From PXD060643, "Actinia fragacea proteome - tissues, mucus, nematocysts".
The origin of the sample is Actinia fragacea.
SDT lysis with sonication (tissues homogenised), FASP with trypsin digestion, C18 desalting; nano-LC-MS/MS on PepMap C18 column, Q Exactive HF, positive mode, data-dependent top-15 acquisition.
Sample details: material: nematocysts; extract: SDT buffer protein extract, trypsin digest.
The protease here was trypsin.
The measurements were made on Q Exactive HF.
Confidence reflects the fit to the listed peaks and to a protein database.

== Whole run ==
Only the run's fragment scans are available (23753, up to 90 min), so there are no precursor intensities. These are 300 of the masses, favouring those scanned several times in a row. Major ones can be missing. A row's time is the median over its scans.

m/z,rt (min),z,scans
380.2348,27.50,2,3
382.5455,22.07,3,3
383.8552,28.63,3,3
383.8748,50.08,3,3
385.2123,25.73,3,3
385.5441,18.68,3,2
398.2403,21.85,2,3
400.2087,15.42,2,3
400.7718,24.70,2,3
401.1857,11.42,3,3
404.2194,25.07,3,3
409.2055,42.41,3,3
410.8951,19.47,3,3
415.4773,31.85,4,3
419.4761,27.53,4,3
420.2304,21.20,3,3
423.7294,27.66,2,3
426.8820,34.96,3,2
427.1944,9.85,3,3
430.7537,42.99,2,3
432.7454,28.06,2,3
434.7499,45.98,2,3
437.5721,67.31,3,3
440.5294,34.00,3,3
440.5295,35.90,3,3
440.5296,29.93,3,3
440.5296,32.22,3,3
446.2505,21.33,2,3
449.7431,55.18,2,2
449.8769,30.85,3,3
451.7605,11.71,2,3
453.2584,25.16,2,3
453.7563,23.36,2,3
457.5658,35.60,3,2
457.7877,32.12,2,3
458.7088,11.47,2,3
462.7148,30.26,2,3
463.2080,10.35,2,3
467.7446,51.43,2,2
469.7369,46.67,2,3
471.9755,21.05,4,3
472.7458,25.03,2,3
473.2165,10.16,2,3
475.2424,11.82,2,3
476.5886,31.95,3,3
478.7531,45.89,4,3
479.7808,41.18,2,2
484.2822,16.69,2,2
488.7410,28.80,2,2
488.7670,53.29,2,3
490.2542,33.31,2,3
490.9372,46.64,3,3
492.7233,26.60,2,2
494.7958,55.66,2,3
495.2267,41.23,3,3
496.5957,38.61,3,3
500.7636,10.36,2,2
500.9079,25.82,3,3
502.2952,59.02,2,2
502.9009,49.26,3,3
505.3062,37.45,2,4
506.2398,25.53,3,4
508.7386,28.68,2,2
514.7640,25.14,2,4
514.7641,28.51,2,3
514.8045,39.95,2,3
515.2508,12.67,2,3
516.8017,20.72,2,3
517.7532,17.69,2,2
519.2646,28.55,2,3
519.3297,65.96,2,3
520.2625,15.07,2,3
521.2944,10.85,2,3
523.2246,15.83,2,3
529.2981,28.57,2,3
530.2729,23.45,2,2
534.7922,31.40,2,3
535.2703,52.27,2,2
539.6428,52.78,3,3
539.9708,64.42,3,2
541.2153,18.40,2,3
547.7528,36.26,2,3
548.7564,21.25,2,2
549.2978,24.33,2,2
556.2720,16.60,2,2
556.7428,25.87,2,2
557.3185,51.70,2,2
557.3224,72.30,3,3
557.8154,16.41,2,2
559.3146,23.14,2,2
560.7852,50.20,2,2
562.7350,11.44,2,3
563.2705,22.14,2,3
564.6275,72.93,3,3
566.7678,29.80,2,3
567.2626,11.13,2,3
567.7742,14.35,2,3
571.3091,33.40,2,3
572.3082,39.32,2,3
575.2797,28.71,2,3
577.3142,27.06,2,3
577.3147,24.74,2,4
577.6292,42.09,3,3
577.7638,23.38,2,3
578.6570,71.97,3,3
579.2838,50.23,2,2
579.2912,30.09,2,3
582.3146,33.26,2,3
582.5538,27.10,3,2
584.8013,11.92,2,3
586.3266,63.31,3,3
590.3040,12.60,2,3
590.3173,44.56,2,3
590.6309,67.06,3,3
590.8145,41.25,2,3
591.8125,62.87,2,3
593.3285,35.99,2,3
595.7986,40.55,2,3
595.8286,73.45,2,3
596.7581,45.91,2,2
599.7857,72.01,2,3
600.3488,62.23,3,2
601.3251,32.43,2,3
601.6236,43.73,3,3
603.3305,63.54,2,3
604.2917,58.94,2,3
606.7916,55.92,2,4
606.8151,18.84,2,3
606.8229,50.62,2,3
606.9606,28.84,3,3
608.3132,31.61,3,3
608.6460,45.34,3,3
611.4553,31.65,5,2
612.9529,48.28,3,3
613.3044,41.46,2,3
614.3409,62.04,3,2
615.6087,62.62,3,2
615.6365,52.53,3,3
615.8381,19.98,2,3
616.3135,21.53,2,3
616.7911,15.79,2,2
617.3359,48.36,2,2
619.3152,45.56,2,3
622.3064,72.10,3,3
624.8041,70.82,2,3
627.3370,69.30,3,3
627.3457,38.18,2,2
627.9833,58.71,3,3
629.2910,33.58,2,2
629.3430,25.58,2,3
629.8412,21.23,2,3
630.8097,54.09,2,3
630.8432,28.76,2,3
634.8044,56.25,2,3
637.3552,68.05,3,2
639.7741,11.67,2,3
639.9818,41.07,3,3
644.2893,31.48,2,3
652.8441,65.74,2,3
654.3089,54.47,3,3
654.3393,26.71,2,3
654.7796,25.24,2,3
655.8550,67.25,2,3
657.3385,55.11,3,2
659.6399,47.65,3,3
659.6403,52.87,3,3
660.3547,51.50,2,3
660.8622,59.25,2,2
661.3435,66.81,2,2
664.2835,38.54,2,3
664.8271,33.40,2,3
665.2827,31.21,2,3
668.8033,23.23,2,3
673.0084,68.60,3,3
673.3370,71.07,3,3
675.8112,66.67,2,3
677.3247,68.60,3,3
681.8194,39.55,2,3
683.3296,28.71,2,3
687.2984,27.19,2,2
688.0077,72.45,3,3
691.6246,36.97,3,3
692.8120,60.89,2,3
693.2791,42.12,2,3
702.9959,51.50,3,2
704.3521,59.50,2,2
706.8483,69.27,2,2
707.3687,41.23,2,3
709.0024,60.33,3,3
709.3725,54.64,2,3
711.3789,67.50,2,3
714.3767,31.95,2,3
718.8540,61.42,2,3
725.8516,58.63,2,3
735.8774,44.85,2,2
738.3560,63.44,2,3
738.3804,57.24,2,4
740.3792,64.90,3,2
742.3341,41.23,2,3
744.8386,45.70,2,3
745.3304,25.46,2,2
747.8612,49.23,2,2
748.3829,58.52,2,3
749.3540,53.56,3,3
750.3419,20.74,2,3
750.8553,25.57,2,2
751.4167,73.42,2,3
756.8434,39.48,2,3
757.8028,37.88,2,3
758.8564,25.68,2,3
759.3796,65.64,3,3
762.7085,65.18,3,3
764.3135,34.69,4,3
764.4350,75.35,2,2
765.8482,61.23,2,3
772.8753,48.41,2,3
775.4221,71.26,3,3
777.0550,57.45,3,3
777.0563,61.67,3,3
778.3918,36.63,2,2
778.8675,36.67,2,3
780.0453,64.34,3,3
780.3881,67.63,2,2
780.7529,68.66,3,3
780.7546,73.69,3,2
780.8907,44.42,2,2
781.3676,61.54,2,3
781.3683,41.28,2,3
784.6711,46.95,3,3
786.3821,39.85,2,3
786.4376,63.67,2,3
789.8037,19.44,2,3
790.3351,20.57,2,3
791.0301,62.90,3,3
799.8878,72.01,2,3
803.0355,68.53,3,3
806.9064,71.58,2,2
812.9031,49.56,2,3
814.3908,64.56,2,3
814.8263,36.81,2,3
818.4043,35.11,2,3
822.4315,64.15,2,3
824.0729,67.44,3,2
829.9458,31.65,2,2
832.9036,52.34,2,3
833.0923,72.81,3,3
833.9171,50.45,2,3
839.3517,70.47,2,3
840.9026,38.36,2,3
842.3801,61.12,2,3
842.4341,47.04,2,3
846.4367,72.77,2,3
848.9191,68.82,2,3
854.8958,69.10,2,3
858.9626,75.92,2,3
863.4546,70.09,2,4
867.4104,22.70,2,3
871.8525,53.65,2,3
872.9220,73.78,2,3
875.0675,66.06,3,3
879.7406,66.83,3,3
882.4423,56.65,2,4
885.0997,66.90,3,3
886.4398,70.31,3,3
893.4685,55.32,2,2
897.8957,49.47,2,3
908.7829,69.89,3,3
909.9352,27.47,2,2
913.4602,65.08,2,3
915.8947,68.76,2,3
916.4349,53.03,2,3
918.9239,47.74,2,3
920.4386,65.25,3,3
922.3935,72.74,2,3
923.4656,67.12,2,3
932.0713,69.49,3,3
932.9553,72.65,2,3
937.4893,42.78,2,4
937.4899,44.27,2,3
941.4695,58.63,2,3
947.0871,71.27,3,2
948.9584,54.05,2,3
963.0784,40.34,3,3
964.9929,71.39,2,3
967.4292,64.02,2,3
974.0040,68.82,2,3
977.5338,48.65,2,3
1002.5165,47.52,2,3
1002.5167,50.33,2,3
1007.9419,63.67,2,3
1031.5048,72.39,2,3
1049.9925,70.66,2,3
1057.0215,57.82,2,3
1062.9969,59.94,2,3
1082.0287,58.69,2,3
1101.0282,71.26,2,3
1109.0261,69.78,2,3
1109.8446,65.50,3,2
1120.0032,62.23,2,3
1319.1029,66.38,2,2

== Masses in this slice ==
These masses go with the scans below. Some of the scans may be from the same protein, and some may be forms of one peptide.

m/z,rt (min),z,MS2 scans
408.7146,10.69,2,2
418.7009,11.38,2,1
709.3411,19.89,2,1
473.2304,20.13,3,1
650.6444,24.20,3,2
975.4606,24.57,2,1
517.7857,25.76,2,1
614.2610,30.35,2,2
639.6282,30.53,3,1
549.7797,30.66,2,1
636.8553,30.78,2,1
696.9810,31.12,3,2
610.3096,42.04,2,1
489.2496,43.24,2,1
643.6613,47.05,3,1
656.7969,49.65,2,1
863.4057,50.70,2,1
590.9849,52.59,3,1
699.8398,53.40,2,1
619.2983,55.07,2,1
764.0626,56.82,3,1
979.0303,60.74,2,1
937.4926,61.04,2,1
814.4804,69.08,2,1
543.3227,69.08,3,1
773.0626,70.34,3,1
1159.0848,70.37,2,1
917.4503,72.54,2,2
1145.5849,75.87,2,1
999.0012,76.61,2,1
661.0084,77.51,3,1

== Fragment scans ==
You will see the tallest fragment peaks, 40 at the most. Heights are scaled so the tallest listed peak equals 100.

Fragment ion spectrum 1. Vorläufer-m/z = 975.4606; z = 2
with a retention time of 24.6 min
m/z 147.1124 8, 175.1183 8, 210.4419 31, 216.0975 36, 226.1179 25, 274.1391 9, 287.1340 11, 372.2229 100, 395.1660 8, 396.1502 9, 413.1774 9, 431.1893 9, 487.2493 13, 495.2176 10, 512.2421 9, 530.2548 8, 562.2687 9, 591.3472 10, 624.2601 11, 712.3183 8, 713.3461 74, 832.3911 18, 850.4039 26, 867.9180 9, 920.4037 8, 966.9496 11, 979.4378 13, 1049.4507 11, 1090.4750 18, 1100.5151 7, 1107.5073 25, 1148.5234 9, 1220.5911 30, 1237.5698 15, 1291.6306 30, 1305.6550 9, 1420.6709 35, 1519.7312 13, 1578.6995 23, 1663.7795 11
Peptide: TNAGSVEAIQEHPEDPQK
Posterior probability: 99%
Other contenders: nothing close
From: Lethal(2) giant larvae protein homolog 1-like isoform X1 (LOC116296285, A0A6P8I5D4, Actinia tenebrosa)
Peaks accounted for: {"y1": 147.1124, "y3": 372.2229, "y4": 487.2493, "y6": 713.3461, "y7": 850.4039, "y8": 979.4378, "y9": 1107.5073, "y10": 1220.5911, "y11": 1291.6306, "y12": 1420.6709, "y13": 1519.7312, "y15": 1663.7795, "y15²⁺": 832.3911, "y16²⁺": 867.9180, "b2": 216.0975, "b3": 287.1340, "b5": 431.1893, "b6": 530.2548, "b11": 1100.5151, "b12": 1237.5698, "b15": 1578.6995, "y9-NH3": 1090.4750, "b5-H2O": 413.1774, "b6-H2O": 512.2421, "b8-H2O": 712.3183, "p-NH3²⁺": 966.9496, "int PQ": 226.1179, "int QEH": 395.1660}

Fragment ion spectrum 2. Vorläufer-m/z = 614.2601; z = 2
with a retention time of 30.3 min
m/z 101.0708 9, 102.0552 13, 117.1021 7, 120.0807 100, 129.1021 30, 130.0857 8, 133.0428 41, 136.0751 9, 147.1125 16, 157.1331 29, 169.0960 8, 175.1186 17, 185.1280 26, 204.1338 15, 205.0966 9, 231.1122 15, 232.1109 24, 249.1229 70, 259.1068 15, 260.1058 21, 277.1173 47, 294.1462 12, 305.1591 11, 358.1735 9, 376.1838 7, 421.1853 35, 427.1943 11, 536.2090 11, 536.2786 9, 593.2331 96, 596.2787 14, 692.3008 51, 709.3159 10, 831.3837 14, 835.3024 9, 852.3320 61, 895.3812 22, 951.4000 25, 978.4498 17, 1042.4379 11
Peptide: EFVC[Carbamidomethyl]VGDGC[Carbamidomethyl]GK
Posterior probability: 99%
Other contenders: nothing close
From: NudC domain-containing protein 1 (LOC116296445, A0A6P8I5Q9, Actinia tenebrosa)
Peaks accounted for: {"y1": 147.1125, "y2": 204.1338, "y4": 421.1853, "y6": 593.2331, "y8": 852.3320, "y9": 951.4000, "b2": 277.1173, "b3": 376.1838, "b6": 692.3008, "y1-H2O": 129.1021, "y1-NH3": 130.0857, "y8-NH3": 835.3024, "b2-H2O": 259.1068, "b3-H2O": 358.1735, "a1": 102.0552, "a2": 249.1229, "int VC[Carbamidomethyl]-CO": 232.1109, "int VC[Carbamidomethyl]": 260.1058, "imm. F": 120.0807, "imm. C(cam)": 133.0428}

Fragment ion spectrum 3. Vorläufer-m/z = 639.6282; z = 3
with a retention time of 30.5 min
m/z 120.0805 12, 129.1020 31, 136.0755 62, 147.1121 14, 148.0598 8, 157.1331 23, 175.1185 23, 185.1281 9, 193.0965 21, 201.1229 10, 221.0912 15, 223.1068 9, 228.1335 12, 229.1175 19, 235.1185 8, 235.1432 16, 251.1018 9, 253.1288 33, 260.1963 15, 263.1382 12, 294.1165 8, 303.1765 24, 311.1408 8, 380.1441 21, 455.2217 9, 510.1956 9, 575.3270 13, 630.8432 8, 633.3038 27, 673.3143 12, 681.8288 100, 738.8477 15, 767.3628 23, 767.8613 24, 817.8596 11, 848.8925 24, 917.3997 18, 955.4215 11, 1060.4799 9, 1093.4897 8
Peptide: GYYGNPPGRPGYYGDGAR
Posterior probability: 90%
Other contenders: nothing close
From: APOBEC1 complementation factor-like isoform X1 (LOC116308677, A0A6P8J4N6, Actinia tenebrosa)
Peaks accounted for: {"y1": 175.1185, "y3": 303.1765, "y9": 955.4215, "y12²⁺": 633.3038, "y13²⁺": 681.8288, "y14²⁺": 738.8477, "y15²⁺": 767.3628, "y16²⁺": 848.8925, "b2": 221.0912, "y13-NH3²⁺": 673.3143, "a2": 193.0965, "imm. Y": 136.0755, "y15²⁺+i": 767.8613}

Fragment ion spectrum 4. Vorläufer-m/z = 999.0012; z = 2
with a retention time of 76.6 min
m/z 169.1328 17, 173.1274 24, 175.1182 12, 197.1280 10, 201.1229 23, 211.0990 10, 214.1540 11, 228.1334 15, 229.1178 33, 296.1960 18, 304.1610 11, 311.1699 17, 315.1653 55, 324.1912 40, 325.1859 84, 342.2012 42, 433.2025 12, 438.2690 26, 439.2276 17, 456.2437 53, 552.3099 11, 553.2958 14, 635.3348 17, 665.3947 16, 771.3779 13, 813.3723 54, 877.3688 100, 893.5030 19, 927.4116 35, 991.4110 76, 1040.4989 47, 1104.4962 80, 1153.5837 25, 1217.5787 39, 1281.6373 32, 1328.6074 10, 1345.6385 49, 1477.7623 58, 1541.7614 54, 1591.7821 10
Peptide: [Acetyl]-VSLNPVQILNPM[Oxidation]AEEER
Posterior probability: 99%
Other contenders: nothing close
From: T-complex protein 1 subunit beta (LOC116289398, A0A6P8HHW9, Actinia tenebrosa)
Peaks accounted for: {"y1": 175.1182, "y2": 304.1610, "y3": 433.2025, "y7": 877.3688, "y8": 991.4110, "y9": 1104.4962, "y10": 1217.5787, "y11": 1345.6385, "y13": 1541.7614, "y13²⁺": 771.3779, "b2": 229.1178, "b3": 342.2012, "b4": 456.2437, "b5": 553.2958, "b8": 893.5030, "y7-CH4SO": 813.3723, "y8-CH4SO": 927.4116, "y9-CH4SO": 1040.4989, "y10-CH4SO": 1153.5837, "y11-CH4SO": 1281.6373, "y11-NH3": 1328.6074, "y13-CH4SO": 1477.7623, "b3-H2O": 324.1912, "b6-NH3": 635.3348, "a2": 201.1229, "int PV-CO": 169.1328, "int PV": 197.1280, "int LN": 228.1334, "int NPV": 311.1699, "int SLN": 315.1653, "int LNP": 325.1859, "int PVQI": 438.2690, "int NPVQ": 439.2276, "int PVQILN": 665.3947}

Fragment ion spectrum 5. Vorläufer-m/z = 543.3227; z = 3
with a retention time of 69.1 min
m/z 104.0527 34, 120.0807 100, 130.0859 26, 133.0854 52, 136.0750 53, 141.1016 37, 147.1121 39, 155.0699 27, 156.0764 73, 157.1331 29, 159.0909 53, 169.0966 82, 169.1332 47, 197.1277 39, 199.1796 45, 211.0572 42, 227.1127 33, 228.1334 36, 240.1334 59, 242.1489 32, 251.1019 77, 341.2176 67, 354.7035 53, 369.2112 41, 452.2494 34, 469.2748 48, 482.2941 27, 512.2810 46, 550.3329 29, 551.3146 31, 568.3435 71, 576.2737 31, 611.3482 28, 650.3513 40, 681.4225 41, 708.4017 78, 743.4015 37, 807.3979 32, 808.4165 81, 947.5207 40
Peptide: QVLQVIPAAPVTALAH
Posterior probability: 99%
Other contenders: nothing close
From: Lethal(2) giant larvae protein homolog 1-like isoform X1 (LOC116296285, A0A6P8I5D4, Actinia tenebrosa)
Peaks accounted for: {"y1": 156.0764, "y2": 227.1127, "y5": 512.2810, "y6": 611.3482, "y7": 708.4017, "y7²⁺": 354.7035, "y10": 947.5207, "b2": 228.1334, "b3": 341.2176, "b4": 469.2748, "b5": 568.3435, "b6": 681.4225, "b4-NH3": 452.2494, "b5-H2O": 550.3329, "b5-NH3": 551.3146, "int PAA": 240.1334, "int APVT": 369.2112, "int PVTAL": 482.2941}

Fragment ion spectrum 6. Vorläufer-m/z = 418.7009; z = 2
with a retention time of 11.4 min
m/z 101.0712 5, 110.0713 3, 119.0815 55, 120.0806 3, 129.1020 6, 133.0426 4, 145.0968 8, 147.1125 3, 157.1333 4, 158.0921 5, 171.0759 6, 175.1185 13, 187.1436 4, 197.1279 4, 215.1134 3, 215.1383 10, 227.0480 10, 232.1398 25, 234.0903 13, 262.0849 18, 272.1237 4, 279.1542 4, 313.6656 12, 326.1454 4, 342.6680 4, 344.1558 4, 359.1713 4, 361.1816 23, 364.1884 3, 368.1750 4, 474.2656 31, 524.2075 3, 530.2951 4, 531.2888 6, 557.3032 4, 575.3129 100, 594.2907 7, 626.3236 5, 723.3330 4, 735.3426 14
Peptide: TC[Carbamidomethyl]TLEGR
Posterior probability: 99%
Other contenders: nothing close
From: Lethal(2) giant larvae protein homolog 1-like isoform X1 (LOC116296285, A0A6P8I5D4, Actinia tenebrosa)
Peaks accounted for: {"y1": 175.1185, "y2": 232.1398, "y3": 361.1816, "y4": 474.2656, "y5": 575.3129, "y6": 735.3426, "y6²⁺": 368.1750, "b2": 262.0849, "y1-NH3": 158.0921, "y2-NH3": 215.1134, "y3-NH3": 344.1558, "y5-H2O": 557.3032, "y5-H2O²⁺": 279.1542, "y6-H2O²⁺": 359.1713, "a2": 234.0903, "int TL-CO": 187.1436, "int TL-H2O": 197.1279, "int TL": 215.1383, "imm. C(cam)": 133.0426}

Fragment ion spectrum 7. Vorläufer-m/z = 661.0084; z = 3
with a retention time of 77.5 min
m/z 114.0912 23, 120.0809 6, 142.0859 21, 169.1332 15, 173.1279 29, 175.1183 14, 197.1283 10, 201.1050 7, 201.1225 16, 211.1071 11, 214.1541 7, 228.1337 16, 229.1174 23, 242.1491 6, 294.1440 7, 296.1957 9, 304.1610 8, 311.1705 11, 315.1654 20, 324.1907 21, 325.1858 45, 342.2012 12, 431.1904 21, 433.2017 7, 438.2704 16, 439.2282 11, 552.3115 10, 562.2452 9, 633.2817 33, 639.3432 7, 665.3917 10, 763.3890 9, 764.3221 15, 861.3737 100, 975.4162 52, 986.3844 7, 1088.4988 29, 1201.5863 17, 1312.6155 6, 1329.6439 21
Relative to scan 4, the neutral mass is about 15.98 Da lighter. Shared peaks include scan 4's b2, b3, y1, y2 and y3. Moved by the same mass: that scan's y7 to 861.3737, y8 to 975.4162, y9 to 1088.4988, y10 to 1201.5863, y11 to 1329.6439.
Peptide: [Acetyl]-VSLNPVQILNPMAEEER
Posterior probability: 99%
Other contenders: nothing close
From: T-complex protein 1 subunit beta (LOC116289398, A0A6P8HHW9, Actinia tenebrosa)
Peaks accounted for: {"y1": 175.1183, "y2": 304.1610, "y3": 433.2017, "y4": 562.2452, "y5": 633.2817, "y6": 764.3221, "y7": 861.3737, "y7²⁺": 431.1904, "y8": 975.4162, "y9": 1088.4988, "y10": 1201.5863, "y11": 1329.6439, "y13²⁺": 763.3890, "b1": 142.0859, "b2": 229.1174, "b3": 342.2012, "y11-NH3": 1312.6155, "b2-H2O": 211.1071, "b3-H2O": 324.1907, "a1": 114.0912, "a2": 201.1225, "int PV-CO": 169.1332, "int PV": 197.1283, "int QI-CO": 214.1541, "int LN": 228.1337, "int QI": 242.1491, "int NPV": 311.1705, "int SLN": 315.1654, "int LNP": 325.1858, "int PVQI": 438.2704, "int NPVQ": 439.2282, "int PVQILN": 665.3917}

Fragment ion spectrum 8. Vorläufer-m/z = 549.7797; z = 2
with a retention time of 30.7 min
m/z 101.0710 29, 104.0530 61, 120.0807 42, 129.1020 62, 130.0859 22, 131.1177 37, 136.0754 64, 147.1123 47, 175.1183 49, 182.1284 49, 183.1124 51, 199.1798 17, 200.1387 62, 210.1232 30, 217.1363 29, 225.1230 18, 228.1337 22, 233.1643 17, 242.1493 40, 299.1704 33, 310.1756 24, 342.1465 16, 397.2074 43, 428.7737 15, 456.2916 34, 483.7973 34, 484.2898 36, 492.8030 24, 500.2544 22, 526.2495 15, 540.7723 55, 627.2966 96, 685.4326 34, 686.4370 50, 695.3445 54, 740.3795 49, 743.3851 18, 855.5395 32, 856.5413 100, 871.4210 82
Peptide: QVMITESYK
Posterior probability: 99%
Other contenders: nothing close
From: Taurochenodeoxycholic 6 alpha-hydroxylase-like (LOC116301021, A0A6P8IGN3, Actinia tenebrosa)
Peaks accounted for: {"y1": 147.1123, "y2": 310.1756, "y3": 397.2074, "y4": 526.2495, "y5": 627.2966, "y6": 740.3795, "y7": 871.4210, "b2": 228.1337, "y1-H2O": 129.1020, "y1-NH3": 130.0859, "b2-H2O": 210.1232, "b3-NH3": 342.1465, "a1": 101.0710, "a2": 200.1387, "p-H2O²⁺": 540.7723, "imm. M": 104.0530, "imm. Y": 136.0754}

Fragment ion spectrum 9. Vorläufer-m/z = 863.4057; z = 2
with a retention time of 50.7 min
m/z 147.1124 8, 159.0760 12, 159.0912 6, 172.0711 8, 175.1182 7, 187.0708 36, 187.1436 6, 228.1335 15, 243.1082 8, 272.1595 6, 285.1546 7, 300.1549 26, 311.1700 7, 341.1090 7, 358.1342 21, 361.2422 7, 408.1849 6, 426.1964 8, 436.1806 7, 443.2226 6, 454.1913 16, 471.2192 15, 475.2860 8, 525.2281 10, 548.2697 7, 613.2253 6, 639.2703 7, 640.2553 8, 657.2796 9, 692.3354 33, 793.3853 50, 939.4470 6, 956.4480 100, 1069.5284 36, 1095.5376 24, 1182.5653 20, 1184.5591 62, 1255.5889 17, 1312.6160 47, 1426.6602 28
Peptide: DALNGADIYTGC[Carbamidomethyl]NTLK
Posterior probability: 99%
Other contenders: nothing close
From: Heterogeneous nuclear ribonucleoprotein L-like (LOC116303810, A0A6P8IQT7, Actinia tenebrosa)
Peaks accounted for: {"y1": 147.1124, "y3": 361.2422, "y4": 475.2860, "y6": 692.3354, "y7": 793.3853, "y8": 956.4480, "y9": 1069.5284, "y10": 1184.5591, "y11": 1255.5889, "y12": 1312.6160, "y13": 1426.6602, "b2": 187.0708, "b3": 300.1549, "b5": 471.2192, "b7": 657.2796, "b5-NH3": 454.1913, "b6-NH3": 525.2281, "b7-H2O": 639.2703, "b7-NH3": 640.2553, "a2": 159.0760, "a3": 272.1595, "a5": 443.2226, "int NG": 172.0711, "int LN": 228.1335, "int NGA": 243.1082, "int LNG": 285.1546, "int NGAD": 358.1342}

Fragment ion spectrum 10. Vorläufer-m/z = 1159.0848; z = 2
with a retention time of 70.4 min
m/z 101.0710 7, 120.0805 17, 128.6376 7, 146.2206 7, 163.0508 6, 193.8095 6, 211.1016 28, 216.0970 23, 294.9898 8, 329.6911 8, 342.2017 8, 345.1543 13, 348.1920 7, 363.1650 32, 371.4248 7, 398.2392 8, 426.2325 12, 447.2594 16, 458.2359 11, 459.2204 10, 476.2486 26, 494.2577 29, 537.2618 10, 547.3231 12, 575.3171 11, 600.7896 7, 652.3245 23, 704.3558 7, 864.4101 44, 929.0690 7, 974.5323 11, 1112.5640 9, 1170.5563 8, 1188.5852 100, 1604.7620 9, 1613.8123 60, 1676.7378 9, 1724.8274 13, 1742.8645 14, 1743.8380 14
Peptide: QSFLVEPTNIPNLPDGTPSYK
Posterior probability: 90%
Other contenders: nothing close
From: Heterogeneous nuclear ribonucleoprotein L-like (LOC116303810, A0A6P8IQT7, Actinia tenebrosa)
Peaks accounted for: {"y4": 494.2577, "y6": 652.3245, "y8": 864.4101, "y11": 1188.5852, "y15": 1613.8123, "y16": 1742.8645, "b2": 216.0970, "b3": 363.1650, "b4": 476.2486, "b5": 575.3171, "b6": 704.3558, "y10-H2O²⁺": 537.2618, "b3-H2O": 345.1543, "b4-H2O": 458.2359, "b4-NH3": 459.2204, "b10-NH3": 1112.5640, "a1": 101.0710, "a5": 547.3231, "int LVE": 342.2017, "int SFL": 348.1920, "int PTNI": 426.2325, "int SFLV": 447.2594, "imm. F": 120.0805}

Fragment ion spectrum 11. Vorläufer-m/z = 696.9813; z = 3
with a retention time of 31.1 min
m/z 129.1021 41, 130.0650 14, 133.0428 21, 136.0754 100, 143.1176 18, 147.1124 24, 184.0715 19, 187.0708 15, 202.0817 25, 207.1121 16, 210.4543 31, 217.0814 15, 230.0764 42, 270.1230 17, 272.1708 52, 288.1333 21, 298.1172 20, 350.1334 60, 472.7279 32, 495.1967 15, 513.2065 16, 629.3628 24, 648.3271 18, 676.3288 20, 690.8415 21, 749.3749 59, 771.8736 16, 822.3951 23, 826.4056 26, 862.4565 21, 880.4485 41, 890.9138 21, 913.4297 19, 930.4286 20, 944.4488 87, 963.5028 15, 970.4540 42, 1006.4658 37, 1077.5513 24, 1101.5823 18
Peptide: NDSETYDYTQDKGPGLGTK
Posterior probability: 90%
Other contenders: nothing close
From: Heterogeneous nuclear ribonucleoprotein L-like (LOC116303810, A0A6P8IQT7, Actinia tenebrosa)
Peaks accounted for: {"y1": 147.1124, "y7": 629.3628, "y11": 1101.5823, "y14²⁺": 771.8736, "y15²⁺": 822.3951, "y17²⁺": 930.4286, "b2": 230.0764, "y1-H2O": 129.1021, "a2": 202.0817, "imm. Y": 136.0754}

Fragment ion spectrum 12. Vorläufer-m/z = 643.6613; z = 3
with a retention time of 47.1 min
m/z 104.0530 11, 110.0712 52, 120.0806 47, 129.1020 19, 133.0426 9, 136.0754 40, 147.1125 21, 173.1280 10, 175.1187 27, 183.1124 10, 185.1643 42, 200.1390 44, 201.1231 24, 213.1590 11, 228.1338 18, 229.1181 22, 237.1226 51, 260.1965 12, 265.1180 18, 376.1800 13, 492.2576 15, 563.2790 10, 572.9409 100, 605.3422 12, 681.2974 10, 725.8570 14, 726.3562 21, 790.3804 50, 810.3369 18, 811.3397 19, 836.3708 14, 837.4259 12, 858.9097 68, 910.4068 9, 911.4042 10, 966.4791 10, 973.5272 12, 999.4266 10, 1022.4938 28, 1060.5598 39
Peptide: LVHENRVDETMLSMVR
Posterior probability: 99%
Other contenders: nothing close
From: Lethal(2) giant larvae protein homolog 1-like isoform X1 (LOC116296285, A0A6P8I5D4, Actinia tenebrosa)
Peaks accounted for: {"y1": 175.1187, "y4": 492.2576, "y5": 605.3422, "y7": 837.4259, "y8": 966.4791, "y12²⁺": 725.8570, "y13²⁺": 790.3804, "y14²⁺": 858.9097, "y14³⁺": 572.9409, "b2": 213.1590, "a2": 185.1643, "imm. M": 104.0530, "imm. H": 110.0712, "y12²⁺+i": 726.3562}

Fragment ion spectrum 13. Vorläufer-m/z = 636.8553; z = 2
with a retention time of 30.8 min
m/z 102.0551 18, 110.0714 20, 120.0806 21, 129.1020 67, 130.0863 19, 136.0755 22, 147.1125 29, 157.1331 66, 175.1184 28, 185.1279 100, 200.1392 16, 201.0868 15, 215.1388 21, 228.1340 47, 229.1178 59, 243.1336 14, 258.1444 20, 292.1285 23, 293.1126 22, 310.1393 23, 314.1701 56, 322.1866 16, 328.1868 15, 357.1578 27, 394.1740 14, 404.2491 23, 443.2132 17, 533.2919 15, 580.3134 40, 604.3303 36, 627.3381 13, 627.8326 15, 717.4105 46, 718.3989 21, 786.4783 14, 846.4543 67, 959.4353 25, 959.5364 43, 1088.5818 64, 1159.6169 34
Peptide: IAELELAEKEK
Posterior probability: 99%
Other contenders: nothing close
From: T-complex protein 1 subunit beta (LOC116289398, A0A6P8HHW9, Actinia tenebrosa)
Peaks accounted for: {"y1": 147.1125, "y3": 404.2491, "y4": 533.2919, "y5": 604.3303, "y6": 717.4105, "y7": 846.4543, "y8": 959.5364, "y9": 1088.5818, "y10": 1159.6169, "y10²⁺": 580.3134, "b2": 185.1279, "b3": 314.1701, "y1-H2O": 129.1020, "y1-NH3": 130.0863, "y2-H2O": 258.1444, "a2": 157.1331, "int AE": 201.0868, "int EL-CO": 215.1388, "int EL": 243.1336, "int AELE": 443.2132, "imm. E": 102.0551}

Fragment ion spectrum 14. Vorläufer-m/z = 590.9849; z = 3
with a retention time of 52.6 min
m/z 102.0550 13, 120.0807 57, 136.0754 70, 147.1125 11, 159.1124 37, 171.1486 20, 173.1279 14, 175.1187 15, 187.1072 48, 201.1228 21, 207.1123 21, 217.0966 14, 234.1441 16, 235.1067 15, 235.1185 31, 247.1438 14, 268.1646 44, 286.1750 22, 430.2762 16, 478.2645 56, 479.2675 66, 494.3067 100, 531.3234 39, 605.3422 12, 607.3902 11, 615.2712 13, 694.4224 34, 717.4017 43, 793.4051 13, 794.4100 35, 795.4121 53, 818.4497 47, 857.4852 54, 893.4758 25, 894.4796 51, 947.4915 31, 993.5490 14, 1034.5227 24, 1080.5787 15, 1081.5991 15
Peptide: LSNQGDLSVYSIPHLK
Posterior probability: 90%
Other contenders: nothing close
From: Lethal(2) giant larvae protein homolog 1-like isoform X1 (LOC116296285, A0A6P8I5D4, Actinia tenebrosa)
Peaks accounted for: {"y1": 147.1125, "y4": 494.3067, "y5": 607.3902, "y6": 694.4224, "y7": 857.4852, "b2": 201.1228, "b6": 615.2712, "a2": 173.1279, "imm. Y": 136.0754}

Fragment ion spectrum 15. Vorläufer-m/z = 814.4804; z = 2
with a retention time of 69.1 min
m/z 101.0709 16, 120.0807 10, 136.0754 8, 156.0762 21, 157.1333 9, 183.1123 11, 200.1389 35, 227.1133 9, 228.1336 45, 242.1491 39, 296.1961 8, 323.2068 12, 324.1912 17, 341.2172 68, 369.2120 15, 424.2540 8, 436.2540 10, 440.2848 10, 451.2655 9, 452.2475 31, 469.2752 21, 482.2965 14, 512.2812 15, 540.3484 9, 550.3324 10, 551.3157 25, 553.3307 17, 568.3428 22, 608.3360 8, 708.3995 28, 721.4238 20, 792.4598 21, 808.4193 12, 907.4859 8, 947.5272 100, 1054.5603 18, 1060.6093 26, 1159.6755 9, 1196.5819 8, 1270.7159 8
Same neutral mass as scan 5, at another charge and at about the same time. Shared peaks include scan 5's b3, b4, b5, y1, y2, y5, y7 and y10.
Peptide: QVLQVIPAAPVTALAH
Posterior probability: 99%
Other contenders: nothing close
From: Lethal(2) giant larvae protein homolog 1-like isoform X1 (LOC116296285, A0A6P8I5D4, Actinia tenebrosa)
Peaks accounted for: {"y1": 156.0762, "y2": 227.1133, "y5": 512.2812, "y7": 708.3995, "y10": 947.5272, "y11": 1060.6093, "y12": 1159.6755, "b2": 228.1336, "b3": 341.2172, "b4": 469.2752, "b5": 568.3428, "y13-NH3": 1270.7159, "b3-H2O": 323.2068, "b3-NH3": 324.1912, "b4-H2O": 451.2655, "b4-NH3": 452.2475, "b5-H2O": 550.3324, "b5-NH3": 551.3157, "a1": 101.0709, "a2": 200.1389, "a5": 540.3484, "int LQ": 242.1491, "int APVT": 369.2120, "int PAAPV": 436.2540, "int VLQV": 440.2848, "int PVTAL": 482.2965, "int PVTALA": 553.3307}

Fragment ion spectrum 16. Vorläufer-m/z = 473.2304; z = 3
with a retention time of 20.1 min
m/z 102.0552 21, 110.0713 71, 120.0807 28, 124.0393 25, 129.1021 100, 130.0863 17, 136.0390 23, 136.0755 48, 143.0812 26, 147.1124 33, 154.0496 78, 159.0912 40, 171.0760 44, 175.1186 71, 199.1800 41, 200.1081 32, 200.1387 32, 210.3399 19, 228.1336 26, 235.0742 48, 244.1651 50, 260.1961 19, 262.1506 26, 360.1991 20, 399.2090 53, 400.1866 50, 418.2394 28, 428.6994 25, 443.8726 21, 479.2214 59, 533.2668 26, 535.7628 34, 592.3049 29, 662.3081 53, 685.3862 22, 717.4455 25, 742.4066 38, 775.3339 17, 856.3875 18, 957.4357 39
Peptide: SM[Oxidation]LITGHEDGSVR
Posterior probability: 99%
Other contenders: nothing close
From: Lethal(2) giant larvae protein homolog 1-like isoform X1 (LOC116296285, A0A6P8I5D4, Actinia tenebrosa)
Peaks accounted for: {"y1": 175.1186, "y4": 418.2394, "y5": 533.2668, "y6": 662.3081, "y7²⁺": 400.1866, "y8": 856.3875, "y8²⁺": 428.6994, "y9": 957.4357, "y9²⁺": 479.2214, "y10²⁺": 535.7628, "y11²⁺": 592.3049, "b2": 235.0742, "b2-CH4SO": 171.0760, "imm. E": 102.0552, "imm. H": 110.0713}

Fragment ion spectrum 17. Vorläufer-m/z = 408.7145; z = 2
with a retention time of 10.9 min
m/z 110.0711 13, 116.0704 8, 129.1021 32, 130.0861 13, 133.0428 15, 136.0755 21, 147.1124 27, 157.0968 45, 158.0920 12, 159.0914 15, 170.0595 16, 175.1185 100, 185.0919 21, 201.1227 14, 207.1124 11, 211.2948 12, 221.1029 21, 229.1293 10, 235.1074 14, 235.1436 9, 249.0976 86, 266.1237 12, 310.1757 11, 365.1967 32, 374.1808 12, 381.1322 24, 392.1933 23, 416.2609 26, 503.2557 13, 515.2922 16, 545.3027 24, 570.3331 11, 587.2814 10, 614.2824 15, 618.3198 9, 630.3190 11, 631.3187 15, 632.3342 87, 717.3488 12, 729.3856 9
Peptide: SPSELQR
Posterior probability: 99%
Other contenders: nothing close
From: Lethal(2) giant larvae protein homolog 1-like isoform X1 (LOC116296285, A0A6P8I5D4, Actinia tenebrosa)
Peaks accounted for: {"y1": 175.1185, "y3": 416.2609, "y4": 545.3027, "y5": 632.3342, "y6": 729.3856, "y6²⁺": 365.1967, "b2": 185.0919, "y1-NH3": 158.0920, "a2": 157.0968}

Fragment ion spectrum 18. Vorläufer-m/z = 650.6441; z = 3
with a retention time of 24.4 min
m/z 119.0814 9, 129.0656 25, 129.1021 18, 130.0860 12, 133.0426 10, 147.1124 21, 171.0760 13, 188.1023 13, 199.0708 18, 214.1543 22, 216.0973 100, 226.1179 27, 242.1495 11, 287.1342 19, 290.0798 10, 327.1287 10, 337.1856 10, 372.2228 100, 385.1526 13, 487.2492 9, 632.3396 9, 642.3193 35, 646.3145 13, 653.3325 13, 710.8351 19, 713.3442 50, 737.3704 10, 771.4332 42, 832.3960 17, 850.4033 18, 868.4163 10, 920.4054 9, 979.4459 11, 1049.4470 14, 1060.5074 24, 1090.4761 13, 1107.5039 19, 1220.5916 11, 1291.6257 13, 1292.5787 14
The same neutral mass as scan 1, at another charge and at about the same time. Shared peaks include scan 1's y4, y6, y7, y8, y9, y10, y11 and y15²⁺.
Peptide: TNAGSVEAIQEHPEDPQK
Posterior probability: 99%
Other contenders: nothing close
From: Lethal(2) giant larvae protein homolog 1-like isoform X1 (LOC116296285, A0A6P8I5D4, Actinia tenebrosa)
Peaks accounted for: {"y1": 147.1124, "y3": 372.2228, "y4": 487.2492, "y6": 713.3442, "y7": 850.4033, "y8": 979.4459, "y9": 1107.5039, "y10": 1220.5916, "y11": 1291.6257, "y11²⁺": 646.3145, "y12²⁺": 710.8351, "y15²⁺": 832.3960, "b2": 216.0973, "b3": 287.1342, "y1-H2O": 129.1021, "y1-NH3": 130.0860, "y9-NH3": 1090.4761, "b2-NH3": 199.0708, "b4-NH3": 327.1287, "a2": 188.1023, "int AG": 129.0656, "int IQ-CO": 214.1543, "int PQ": 226.1179, "int IQ": 242.1495}

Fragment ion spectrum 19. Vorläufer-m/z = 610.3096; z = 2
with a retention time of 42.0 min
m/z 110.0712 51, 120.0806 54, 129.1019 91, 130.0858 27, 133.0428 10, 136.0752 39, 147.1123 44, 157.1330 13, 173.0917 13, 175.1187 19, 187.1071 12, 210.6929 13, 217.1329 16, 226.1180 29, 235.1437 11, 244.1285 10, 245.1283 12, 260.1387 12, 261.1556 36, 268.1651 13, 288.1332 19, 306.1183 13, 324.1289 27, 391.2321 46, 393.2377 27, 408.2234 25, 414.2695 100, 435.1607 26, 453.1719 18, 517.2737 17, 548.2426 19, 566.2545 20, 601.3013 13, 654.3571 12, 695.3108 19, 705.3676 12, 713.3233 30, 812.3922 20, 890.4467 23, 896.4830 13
Peptide: EGHELFVFNK
Posterior probability: 99%
Other contenders: nothing close
From: Lethal(2) giant larvae protein homolog 1-like isoform X1 (LOC116296285, A0A6P8I5D4, Actinia tenebrosa)
Peaks accounted for: {"y1": 147.1123, "y2": 261.1556, "y3": 408.2234, "y5": 654.3571, "y7": 896.4830, "y8²⁺": 517.2737, "b3": 324.1289, "b4": 453.1719, "b5": 566.2545, "b6": 713.3233, "b7": 812.3922, "y1-H2O": 129.1019, "y1-NH3": 130.0858, "y2-NH3": 244.1285, "b3-H2O": 306.1183, "b4-H2O": 435.1607, "b5-H2O": 548.2426, "b6-H2O": 695.3108, "p-H2O²⁺": 601.3013, "imm. H": 110.0712, "imm. F": 120.0806}

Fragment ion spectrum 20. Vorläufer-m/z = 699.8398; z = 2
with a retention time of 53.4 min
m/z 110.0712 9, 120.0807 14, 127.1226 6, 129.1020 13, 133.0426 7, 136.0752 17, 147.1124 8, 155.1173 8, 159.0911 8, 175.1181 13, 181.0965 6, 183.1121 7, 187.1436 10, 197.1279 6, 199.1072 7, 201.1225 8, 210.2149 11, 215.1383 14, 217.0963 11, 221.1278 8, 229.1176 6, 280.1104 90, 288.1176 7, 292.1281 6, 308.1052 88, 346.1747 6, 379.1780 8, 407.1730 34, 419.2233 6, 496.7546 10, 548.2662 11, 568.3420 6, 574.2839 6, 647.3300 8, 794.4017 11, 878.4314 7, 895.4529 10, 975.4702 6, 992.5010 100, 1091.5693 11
Peptide: C[Carbamidomethyl]FVPTFVENSAK
Posterior probability: 99%
Other contenders: nothing close
From: Taurochenodeoxycholic 6 alpha-hydroxylase-like (LOC116301021, A0A6P8IGN3, Actinia tenebrosa)
Peaks accounted for: {"y1": 147.1124, "y4": 419.2233, "y5": 548.2662, "y6": 647.3300, "y7": 794.4017, "y8": 895.4529, "y9": 992.5010, "y9²⁺": 496.7546, "y10": 1091.5693, "b2": 308.1052, "b3": 407.1730, "y1-H2O": 129.1020, "y2-NH3": 201.1225, "y9-NH3": 975.4702, "a1": 133.0426, "a2": 280.1104, "a3": 379.1780, "int PT-H2O": 181.0965, "int VP": 197.1279, "int PT": 199.1072, "int VE": 229.1176, "int PTF": 346.1747, "int PTFVE": 574.2839, "imm. F": 120.0807}

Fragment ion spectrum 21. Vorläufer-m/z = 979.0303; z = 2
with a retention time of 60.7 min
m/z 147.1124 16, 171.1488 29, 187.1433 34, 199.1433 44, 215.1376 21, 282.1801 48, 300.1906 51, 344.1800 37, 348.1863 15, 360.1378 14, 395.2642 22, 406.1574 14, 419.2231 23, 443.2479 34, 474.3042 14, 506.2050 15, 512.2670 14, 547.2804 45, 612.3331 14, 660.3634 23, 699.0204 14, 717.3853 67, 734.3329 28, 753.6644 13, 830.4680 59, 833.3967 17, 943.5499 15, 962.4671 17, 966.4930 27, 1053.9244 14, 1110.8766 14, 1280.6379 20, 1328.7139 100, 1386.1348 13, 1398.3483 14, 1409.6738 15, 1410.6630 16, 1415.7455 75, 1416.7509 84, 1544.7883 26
Peptide: VVTLESPSNSILGLQASNK
Posterior probability: 99%
Other contenders: nothing close
From: NudC domain-containing protein 1 (LOC116296445, A0A6P8I5Q9, Actinia tenebrosa)
Peaks accounted for: {"y1": 147.1124, "y3": 348.1863, "y4": 419.2231, "y5": 547.2804, "y6": 660.3634, "y7": 717.3853, "y8": 830.4680, "y9": 943.5499, "y13": 1328.7139, "y14": 1415.7455, "y15": 1544.7883, "b2": 199.1433, "b3": 300.1906, "b3-H2O": 282.1801, "b4-H2O": 395.2642, "a2": 171.1488, "int TL-CO": 187.1433, "int TL": 215.1376, "int TLE": 344.1800, "int VTLE": 443.2479, "int PSNSIL": 612.3331, "y14+i": 1416.7509}

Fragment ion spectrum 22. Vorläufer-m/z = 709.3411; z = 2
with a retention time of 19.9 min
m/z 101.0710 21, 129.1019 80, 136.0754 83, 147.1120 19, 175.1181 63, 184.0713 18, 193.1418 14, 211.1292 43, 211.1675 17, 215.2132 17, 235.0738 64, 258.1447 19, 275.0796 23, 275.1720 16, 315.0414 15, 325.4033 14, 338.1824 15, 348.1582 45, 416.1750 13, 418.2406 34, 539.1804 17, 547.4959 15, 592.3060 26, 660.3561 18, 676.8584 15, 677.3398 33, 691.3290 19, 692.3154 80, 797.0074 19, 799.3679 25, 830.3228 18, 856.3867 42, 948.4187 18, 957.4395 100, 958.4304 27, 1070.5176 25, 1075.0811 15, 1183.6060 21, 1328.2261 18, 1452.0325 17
The same neutral mass as scan 16, at another charge and at about the same time. Recurring here: scan 16's b2, y1, y4, y8, y9 and y11²⁺.
Peptide: SM[Oxidation]LITGHEDGSVR
Posterior probability: 99%
Other contenders: nothing close
From: Lethal(2) giant larvae protein homolog 1-like isoform X1 (LOC116296285, A0A6P8I5D4, Actinia tenebrosa)
Peaks accounted for: {"y1": 175.1181, "y4": 418.2406, "y7": 799.3679, "y8": 856.3867, "y9": 957.4395, "y10": 1070.5176, "y11": 1183.6060, "y11²⁺": 592.3060, "b2": 235.0738, "b3": 348.1582, "p-CH4SO²⁺": 677.3398}

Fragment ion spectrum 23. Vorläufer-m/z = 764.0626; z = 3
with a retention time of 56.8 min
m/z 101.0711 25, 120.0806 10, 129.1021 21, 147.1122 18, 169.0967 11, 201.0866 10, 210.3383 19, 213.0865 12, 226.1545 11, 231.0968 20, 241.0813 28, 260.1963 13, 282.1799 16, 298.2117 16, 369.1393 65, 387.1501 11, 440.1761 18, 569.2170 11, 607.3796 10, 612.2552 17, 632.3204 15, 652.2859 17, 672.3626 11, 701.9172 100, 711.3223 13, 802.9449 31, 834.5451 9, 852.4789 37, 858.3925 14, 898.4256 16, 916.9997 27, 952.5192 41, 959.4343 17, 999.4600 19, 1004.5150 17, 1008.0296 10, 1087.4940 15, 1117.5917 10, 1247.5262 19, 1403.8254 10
Peptide: VQDDEVGDGTTSVTVLATELLK
Posterior probability: 60%
Other contenders: nothing close
From: T-complex protein 1 subunit beta (LOC116289398, A0A6P8HHW9, Actinia tenebrosa), if the peptide is right
Peaks accounted for: {"y1": 147.1122, "y2": 260.1963, "y16²⁺": 802.9449, "y17²⁺": 852.4789, "y18²⁺": 916.9997, "y1-H2O": 129.1021, "b4-H2O": 440.1761, "b5-H2O": 569.2170, "imm. Q": 101.0711}

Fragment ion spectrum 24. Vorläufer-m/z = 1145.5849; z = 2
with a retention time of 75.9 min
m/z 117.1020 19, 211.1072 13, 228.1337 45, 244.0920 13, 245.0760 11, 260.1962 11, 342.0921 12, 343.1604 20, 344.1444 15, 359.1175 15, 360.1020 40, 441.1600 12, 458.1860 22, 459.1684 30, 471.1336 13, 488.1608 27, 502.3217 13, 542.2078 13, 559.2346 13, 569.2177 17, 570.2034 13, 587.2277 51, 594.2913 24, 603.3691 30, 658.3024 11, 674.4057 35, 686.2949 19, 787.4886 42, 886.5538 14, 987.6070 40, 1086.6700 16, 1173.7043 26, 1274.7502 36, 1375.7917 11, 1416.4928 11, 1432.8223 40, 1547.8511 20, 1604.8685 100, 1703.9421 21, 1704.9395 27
Peptide: VQDDEVGDGTTSVTVLATELLK
Posterior probability: 99%
Other contenders: nothing close
From: T-complex protein 1 subunit beta (LOC116289398, A0A6P8HHW9, Actinia tenebrosa)
Peaks accounted for: {"y2": 260.1962, "y4": 502.3217, "y5": 603.3691, "y6": 674.4057, "y7": 787.4886, "y8": 886.5538, "y9": 987.6070, "y10": 1086.6700, "y11": 1173.7043, "y12": 1274.7502, "y13": 1375.7917, "y14": 1432.8223, "y15": 1547.8511, "y16": 1604.8685, "y17": 1703.9421, "b2": 228.1337, "b3": 343.1604, "b4": 458.1860, "b5": 587.2277, "b6": 686.2949, "b2-NH3": 211.1072, "b4-NH3": 441.1600, "b5-H2O": 569.2177, "b5-NH3": 570.2034, "a5": 559.2346, "a6": 658.3024, "int QD": 244.0920, "int DE": 245.0760, "int DDE-H2O": 342.0921, "int DEV": 344.1444, "int QDD": 359.1175, "int DDE": 360.1020, "int DDEV": 459.1684, "int QDDE": 488.1608, "y17+i": 1704.9395}

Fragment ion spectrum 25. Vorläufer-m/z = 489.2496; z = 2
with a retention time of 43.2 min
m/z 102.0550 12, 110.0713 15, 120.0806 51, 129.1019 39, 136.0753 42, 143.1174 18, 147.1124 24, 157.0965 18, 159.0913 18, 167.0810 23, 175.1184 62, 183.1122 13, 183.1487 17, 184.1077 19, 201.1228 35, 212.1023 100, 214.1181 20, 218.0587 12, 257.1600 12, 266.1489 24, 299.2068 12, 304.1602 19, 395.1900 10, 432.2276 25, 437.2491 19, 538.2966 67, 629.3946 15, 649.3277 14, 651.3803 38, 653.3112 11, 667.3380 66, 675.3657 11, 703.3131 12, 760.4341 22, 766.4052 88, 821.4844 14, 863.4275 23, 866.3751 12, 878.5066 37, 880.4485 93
Peptide: GC[Carbamidomethyl]MELLVR
Posterior probability: 90%
Other contenders: nothing close
From: Uncharacterized protein LOC116305597 (LOC116305597, A0A6P8IWC7, Actinia tenebrosa)
Peaks accounted for: {"y1": 175.1184, "y5": 629.3946, "y6": 760.4341, "b2": 218.0587, "y2-NH3": 257.1600, "imm. E": 102.0550}
Likely co-fragmented peptide: VGGIYTVIR [z=2] - b2 157.0965, b3 214.1181, y5 651.3803, y7 821.4844, y8 878.5066

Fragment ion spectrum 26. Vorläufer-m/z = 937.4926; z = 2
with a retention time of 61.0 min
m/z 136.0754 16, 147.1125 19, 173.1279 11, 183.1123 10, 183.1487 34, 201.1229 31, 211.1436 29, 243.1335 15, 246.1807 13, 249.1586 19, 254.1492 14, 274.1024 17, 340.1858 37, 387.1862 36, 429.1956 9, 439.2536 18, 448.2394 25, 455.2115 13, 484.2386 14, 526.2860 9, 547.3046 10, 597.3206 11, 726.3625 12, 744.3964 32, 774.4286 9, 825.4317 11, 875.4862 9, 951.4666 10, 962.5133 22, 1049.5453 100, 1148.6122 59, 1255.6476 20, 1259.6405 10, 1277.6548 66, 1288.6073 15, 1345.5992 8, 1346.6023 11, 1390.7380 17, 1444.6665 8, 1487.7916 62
Peptide: unidentified

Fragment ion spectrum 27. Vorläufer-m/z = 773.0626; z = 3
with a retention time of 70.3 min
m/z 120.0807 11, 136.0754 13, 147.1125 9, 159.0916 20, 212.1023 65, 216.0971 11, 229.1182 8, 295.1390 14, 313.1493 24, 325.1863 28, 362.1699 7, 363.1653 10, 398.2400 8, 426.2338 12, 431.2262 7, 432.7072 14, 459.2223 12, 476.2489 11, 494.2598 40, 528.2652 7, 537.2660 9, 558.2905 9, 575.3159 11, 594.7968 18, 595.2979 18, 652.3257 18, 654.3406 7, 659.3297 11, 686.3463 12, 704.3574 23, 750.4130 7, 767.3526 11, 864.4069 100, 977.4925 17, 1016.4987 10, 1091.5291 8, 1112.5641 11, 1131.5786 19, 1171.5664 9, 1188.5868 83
Same neutral mass as scan 10, at another charge and at about the same time. Recurring here: that scan's b3, b4, b5, b6, y4, y6, y8 and y11.
Peptide: QSFLVEPTNIPNLPDGTPSYK
Posterior probability: 99%
Other contenders: nothing close
From: Heterogeneous nuclear ribonucleoprotein L-like (LOC116303810, A0A6P8IQT7, Actinia tenebrosa)
Peaks accounted for: {"y1": 147.1125, "y4": 494.2598, "y6": 652.3257, "y7": 767.3526, "y8": 864.4069, "y8²⁺": 432.7072, "y9": 977.4925, "y10": 1091.5291, "y11": 1188.5868, "y11²⁺": 594.7968, "b2": 216.0971, "b3": 363.1653, "b4": 476.2489, "b5": 575.3159, "b6": 704.3574, "b9": 1016.4987, "y10-H2O²⁺": 537.2660, "y11-NH3": 1171.5664, "b4-NH3": 459.2223, "b5-NH3": 558.2905, "b6-H2O": 686.3463, "b10-NH3": 1112.5641, "int PN": 212.1023, "int VE": 229.1182, "int PTN-H2O": 295.1390, "int PTN": 313.1493, "int NIP": 325.1863, "int PTNI": 426.2338, "imm. F": 120.0807, "imm. Y": 136.0754, "y11²⁺+i": 595.2979}

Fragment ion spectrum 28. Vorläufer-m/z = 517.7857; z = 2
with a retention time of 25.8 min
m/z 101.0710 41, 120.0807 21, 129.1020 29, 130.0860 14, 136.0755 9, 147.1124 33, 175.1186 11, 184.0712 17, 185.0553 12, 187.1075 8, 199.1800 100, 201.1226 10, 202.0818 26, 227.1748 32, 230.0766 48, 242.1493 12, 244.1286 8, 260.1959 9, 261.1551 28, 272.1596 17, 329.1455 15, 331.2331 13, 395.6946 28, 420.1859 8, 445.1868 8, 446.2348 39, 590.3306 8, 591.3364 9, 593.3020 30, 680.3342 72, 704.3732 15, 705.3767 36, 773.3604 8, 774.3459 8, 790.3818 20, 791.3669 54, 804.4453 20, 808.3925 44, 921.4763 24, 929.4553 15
Peptide: ILQSFGQNK
Posterior probability: 99%
Other contenders: nothing close
From: T-complex protein 1 subunit beta (LOC116289398, A0A6P8HHW9, Actinia tenebrosa)
Peaks accounted for: {"y1": 147.1124, "y2": 261.1551, "y4": 446.2348, "y5": 593.3020, "y6": 680.3342, "y7": 808.3925, "y8": 921.4763, "b2": 227.1748, "y1-H2O": 129.1020, "y1-NH3": 130.0860, "y2-NH3": 244.1286, "y7-H2O": 790.3818, "y7-NH3": 791.3669, "y7-H2O²⁺": 395.6946, "a2": 199.1800, "int LQ": 242.1493, "int QSFG": 420.1859, "imm. Q": 101.0710, "imm. F": 120.0807}
Likely co-fragmented peptide: NDVNMQALK [z=2] - b2 230.0766, y2 260.1959, b3 329.1455, y3 331.2331, y5 590.3306, y6 704.3732

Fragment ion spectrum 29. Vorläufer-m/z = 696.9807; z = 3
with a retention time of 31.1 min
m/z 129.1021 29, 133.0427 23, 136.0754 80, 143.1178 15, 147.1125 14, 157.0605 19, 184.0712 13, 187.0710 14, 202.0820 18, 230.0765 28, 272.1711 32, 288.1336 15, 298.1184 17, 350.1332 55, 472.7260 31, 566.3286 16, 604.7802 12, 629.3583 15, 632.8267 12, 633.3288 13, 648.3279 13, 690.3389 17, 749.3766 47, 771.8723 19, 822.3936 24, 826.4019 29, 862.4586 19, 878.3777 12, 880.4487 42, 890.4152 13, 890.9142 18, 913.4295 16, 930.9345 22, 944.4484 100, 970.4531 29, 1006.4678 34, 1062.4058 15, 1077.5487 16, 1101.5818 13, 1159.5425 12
Same precursor as scan 11 and at about the same time. Recurring here: that scan's b2, y1, y7, y11, y14²⁺ and y15²⁺.
Peptide: NDSETYDYTQDKGPGLGTK
Posterior probability: 90%
Other contenders: nothing close
From: Heterogeneous nuclear ribonucleoprotein L-like (LOC116303810, A0A6P8IQT7, Actinia tenebrosa)
Peaks accounted for: {"y1": 147.1125, "y7": 629.3583, "y11": 1101.5818, "y12²⁺": 632.8267, "y13²⁺": 690.3389, "y14²⁺": 771.8723, "y15²⁺": 822.3936, "b2": 230.0765, "y1-H2O": 129.1021, "a2": 202.0820, "imm. Y": 136.0754, "y12²⁺+i": 633.3288}

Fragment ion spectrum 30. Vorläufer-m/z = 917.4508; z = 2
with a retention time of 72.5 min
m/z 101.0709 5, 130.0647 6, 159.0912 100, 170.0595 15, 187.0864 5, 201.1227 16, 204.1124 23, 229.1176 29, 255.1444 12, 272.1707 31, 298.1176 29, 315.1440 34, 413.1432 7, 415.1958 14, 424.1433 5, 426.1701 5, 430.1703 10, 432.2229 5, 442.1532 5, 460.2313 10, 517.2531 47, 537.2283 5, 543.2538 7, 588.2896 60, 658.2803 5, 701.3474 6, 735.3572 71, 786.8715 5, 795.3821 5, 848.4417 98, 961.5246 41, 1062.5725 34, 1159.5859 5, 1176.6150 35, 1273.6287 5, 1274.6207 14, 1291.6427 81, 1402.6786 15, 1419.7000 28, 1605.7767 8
Peptide: VEWQDNTILFAGGMPR
Posterior probability: 99%
Other contenders: nothing close
From: Lethal(2) giant larvae protein homolog 1-like isoform X1 (LOC116296285, A0A6P8I5D4, Actinia tenebrosa)
Peaks accounted for: {"y2": 272.1707, "y4": 460.2313, "y5": 517.2531, "y6": 588.2896, "y7": 735.3572, "y8": 848.4417, "y9": 961.5246, "y10": 1062.5725, "y11": 1176.6150, "y12": 1291.6427, "y13": 1419.7000, "y14": 1605.7767, "b2": 229.1176, "b3": 415.1958, "b4": 543.2538, "b5": 658.2803, "y2-NH3": 255.1444, "y11-NH3": 1159.5859, "y12-H2O": 1273.6287, "y12-NH3": 1274.6207, "y13-NH3": 1402.6786, "y13-H2O²⁺": 701.3474, "a2": 201.1227, "int WQ": 315.1440, "int WQD": 430.1703, "imm. Q": 101.0709, "imm. W": 159.0912}

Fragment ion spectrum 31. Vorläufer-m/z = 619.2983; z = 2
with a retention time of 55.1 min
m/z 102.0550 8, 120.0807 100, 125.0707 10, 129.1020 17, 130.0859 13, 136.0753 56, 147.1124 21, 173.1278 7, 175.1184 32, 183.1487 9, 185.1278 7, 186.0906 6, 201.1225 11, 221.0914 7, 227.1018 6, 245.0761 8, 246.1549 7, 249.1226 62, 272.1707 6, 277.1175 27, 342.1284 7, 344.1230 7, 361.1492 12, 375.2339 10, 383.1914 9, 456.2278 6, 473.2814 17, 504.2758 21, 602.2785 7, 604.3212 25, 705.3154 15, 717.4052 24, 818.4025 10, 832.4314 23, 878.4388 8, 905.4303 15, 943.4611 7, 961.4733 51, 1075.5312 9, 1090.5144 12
Peptide: FEEDLMNIAR
Posterior probability: 99%
Other contenders: nothing close
From: T-complex protein 1 subunit beta (LOC116289398, A0A6P8HHW9, Actinia tenebrosa)
Peaks accounted for: {"y1": 175.1184, "y2": 246.1549, "y4": 473.2814, "y5": 604.3212, "y6": 717.4052, "y7": 832.4314, "y8": 961.4733, "y9": 1090.5144, "b2": 277.1175, "y8-H2O": 943.4611, "a2": 249.1226, "int IA": 185.1278, "int ED": 245.0761, "imm. E": 102.0550, "imm. F": 120.0807}

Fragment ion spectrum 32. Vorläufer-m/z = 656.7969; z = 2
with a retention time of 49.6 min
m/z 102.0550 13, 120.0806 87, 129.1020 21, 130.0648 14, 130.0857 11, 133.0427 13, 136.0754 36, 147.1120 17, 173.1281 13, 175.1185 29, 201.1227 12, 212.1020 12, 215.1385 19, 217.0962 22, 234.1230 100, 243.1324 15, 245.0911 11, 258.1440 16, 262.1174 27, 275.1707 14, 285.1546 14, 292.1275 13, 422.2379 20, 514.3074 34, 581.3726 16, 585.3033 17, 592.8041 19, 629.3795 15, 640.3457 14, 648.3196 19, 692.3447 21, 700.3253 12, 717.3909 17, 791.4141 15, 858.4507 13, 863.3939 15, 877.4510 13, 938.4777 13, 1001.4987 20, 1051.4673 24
Peptide: NFSTYDYFQK
Posterior probability: 99%
Other contenders: nothing close
From: Uncharacterized protein LOC116305597 (LOC116305597, A0A6P8IWC7, Actinia tenebrosa)
Peaks accounted for: {"y1": 147.1120, "y2": 275.1707, "y3": 422.2379, "y4": 585.3033, "y5": 700.3253, "y6": 863.3939, "y8": 1051.4673, "b2": 262.1174, "y1-H2O": 129.1020, "y1-NH3": 130.0857, "y2-NH3": 258.1440, "b2-NH3": 245.0911, "a2": 234.1230, "imm. F": 120.0806, "imm. Y": 136.0754}

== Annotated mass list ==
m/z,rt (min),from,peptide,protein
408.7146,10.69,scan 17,SPSELQR,Lethal(2) giant larvae protein homolog 1-like isoform X1 (A0A6P8I5D4)
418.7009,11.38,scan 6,TC[Carbamidomethyl]TLEGR,Lethal(2) giant larvae protein homolog 1-like isoform X1 (A0A6P8I5D4)
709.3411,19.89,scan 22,SM[Oxidation]LITGHEDGSVR,Lethal(2) giant larvae protein homolog 1-like isoform X1 (A0A6P8I5D4)
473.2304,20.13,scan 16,SM[Oxidation]LITGHEDGSVR,Lethal(2) giant larvae protein homolog 1-like isoform X1 (A0A6P8I5D4)
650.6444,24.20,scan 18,TNAGSVEAIQEHPEDPQK,Lethal(2) giant larvae protein homolog 1-like isoform X1 (A0A6P8I5D4)
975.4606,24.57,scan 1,TNAGSVEAIQEHPEDPQK,Lethal(2) giant larvae protein homolog 1-like isoform X1 (A0A6P8I5D4)
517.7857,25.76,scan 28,ILQSFGQNK,T-complex protein 1 subunit beta (A0A6P8HHW9)
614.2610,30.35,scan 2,EFVC[Carbamidomethyl]VGDGC[Carbamidomethyl]GK,NudC domain-containing protein 1 (A0A6P8I5Q9)
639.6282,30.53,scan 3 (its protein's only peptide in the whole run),GYYGNPPGRPGYYGDGAR,APOBEC1 complementation factor-like isoform X1 (A0A6P8J4N6) (rests on one peptide)
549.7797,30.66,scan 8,QVMITESYK,Taurochenodeoxycholic 6 alpha-hydroxylase-like (A0A6P8IGN3)
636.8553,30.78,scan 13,IAELELAEKEK,T-complex protein 1 subunit beta (A0A6P8HHW9)
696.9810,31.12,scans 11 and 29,NDSETYDYTQDKGPGLGTK,Heterogeneous nuclear ribonucleoprotein L-like (A0A6P8IQT7)
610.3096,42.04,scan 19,EGHELFVFNK,Lethal(2) giant larvae protein homolog 1-like isoform X1 (A0A6P8I5D4)
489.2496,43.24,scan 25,GC[Carbamidomethyl]MELLVR,Uncharacterized protein LOC116305597 (A0A6P8IWC7)
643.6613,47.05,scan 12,LVHENRVDETMLSMVR,Lethal(2) giant larvae protein homolog 1-like isoform X1 (A0A6P8I5D4)
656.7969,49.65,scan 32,NFSTYDYFQK,Uncharacterized protein LOC116305597 (A0A6P8IWC7)
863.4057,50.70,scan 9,DALNGADIYTGC[Carbamidomethyl]NTLK,Heterogeneous nuclear ribonucleoprotein L-like (A0A6P8IQT7)
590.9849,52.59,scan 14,LSNQGDLSVYSIPHLK,Lethal(2) giant larvae protein homolog 1-like isoform X1 (A0A6P8I5D4)
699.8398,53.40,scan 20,C[Carbamidomethyl]FVPTFVENSAK,Taurochenodeoxycholic 6 alpha-hydroxylase-like (A0A6P8IGN3)
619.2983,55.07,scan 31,FEEDLMNIAR,T-complex protein 1 subunit beta (A0A6P8HHW9)
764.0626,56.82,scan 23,VQDDEVGDGTTSVTVLATELLK (uncertain),"T-complex protein 1 subunit beta (A0A6P8HHW9), if the peptide is right"
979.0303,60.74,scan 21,VVTLESPSNSILGLQASNK,NudC domain-containing protein 1 (A0A6P8I5Q9)
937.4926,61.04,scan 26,unknown,-
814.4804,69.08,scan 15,QVLQVIPAAPVTALAH,Lethal(2) giant larvae protein homolog 1-like isoform X1 (A0A6P8I5D4)
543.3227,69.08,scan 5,QVLQVIPAAPVTALAH,Lethal(2) giant larvae protein homolog 1-like isoform X1 (A0A6P8I5D4)
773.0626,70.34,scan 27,QSFLVEPTNIPNLPDGTPSYK,Heterogeneous nuclear ribonucleoprotein L-like (A0A6P8IQT7)
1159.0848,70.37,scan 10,QSFLVEPTNIPNLPDGTPSYK,Heterogeneous nuclear ribonucleoprotein L-like (A0A6P8IQT7)
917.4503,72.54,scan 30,VEWQDNTILFAGGMPR,Lethal(2) giant larvae protein homolog 1-like isoform X1 (A0A6P8I5D4)
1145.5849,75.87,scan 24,VQDDEVGDGTTSVTVLATELLK,T-complex protein 1 subunit beta (A0A6P8HHW9)
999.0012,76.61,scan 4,[Acetyl]-VSLNPVQILNPM[Oxidation]AEEER,T-complex protein 1 subunit beta (A0A6P8HHW9)
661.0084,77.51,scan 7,[Acetyl]-VSLNPVQILNPMAEEER,T-complex protein 1 subunit beta (A0A6P8HHW9)

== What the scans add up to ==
- Scans 1, 5, 6, 12, 14, 15, 16, 17, 18, 19, 22 and 30: 9 peptides of Lethal(2) giant larvae protein homolog 1-like isoform X1 (LOC116296285, A0A6P8I5D4, Actinia tenebrosa). These scans cover residues 21-30, 124-130, 185-202, 283-298, 429-441, 575-590, 687-702, 853-868 and 900-906 of its 1192 residues.
- Scans 2 and 21: 2 peptides of NudC domain-containing protein 1 (LOC116296445, A0A6P8I5Q9, Actinia tenebrosa). These scans cover residues 124-134 and 558-576 of its 593 residues.
- Scans 4, 7, 13, 24, 28 and 31: 5 peptides of T-complex protein 1 subunit beta (LOC116289398, A0A6P8HHW9, Actinia tenebrosa). These scans cover residues 2-18, 49-57, 88-109, 153-162 and 262-272 of its 534 residues. Scan 23 may belong here too.
- Scans 8 and 20: 2 peptides of Taurochenodeoxycholic 6 alpha-hydroxylase-like (LOC116301021, A0A6P8IGN3, Actinia tenebrosa). These scans cover residues 111-119 and 163-174 of its 440 residues.
- Scans 9, 10, 11, 27 and 29: 3 peptides of Heterogeneous nuclear ribonucleoprotein L-like (LOC116303810, A0A6P8IQT7, Actinia tenebrosa). These scans cover residues 204-219, 233-251 and 369-389 of its 504 residues.
- Scans 25 and 32: 2 peptides of Uncharacterized protein LOC116305597 (LOC116305597, A0A6P8IWC7, Actinia tenebrosa). These scans cover residues 122-131 and 181-188 of its 276 residues.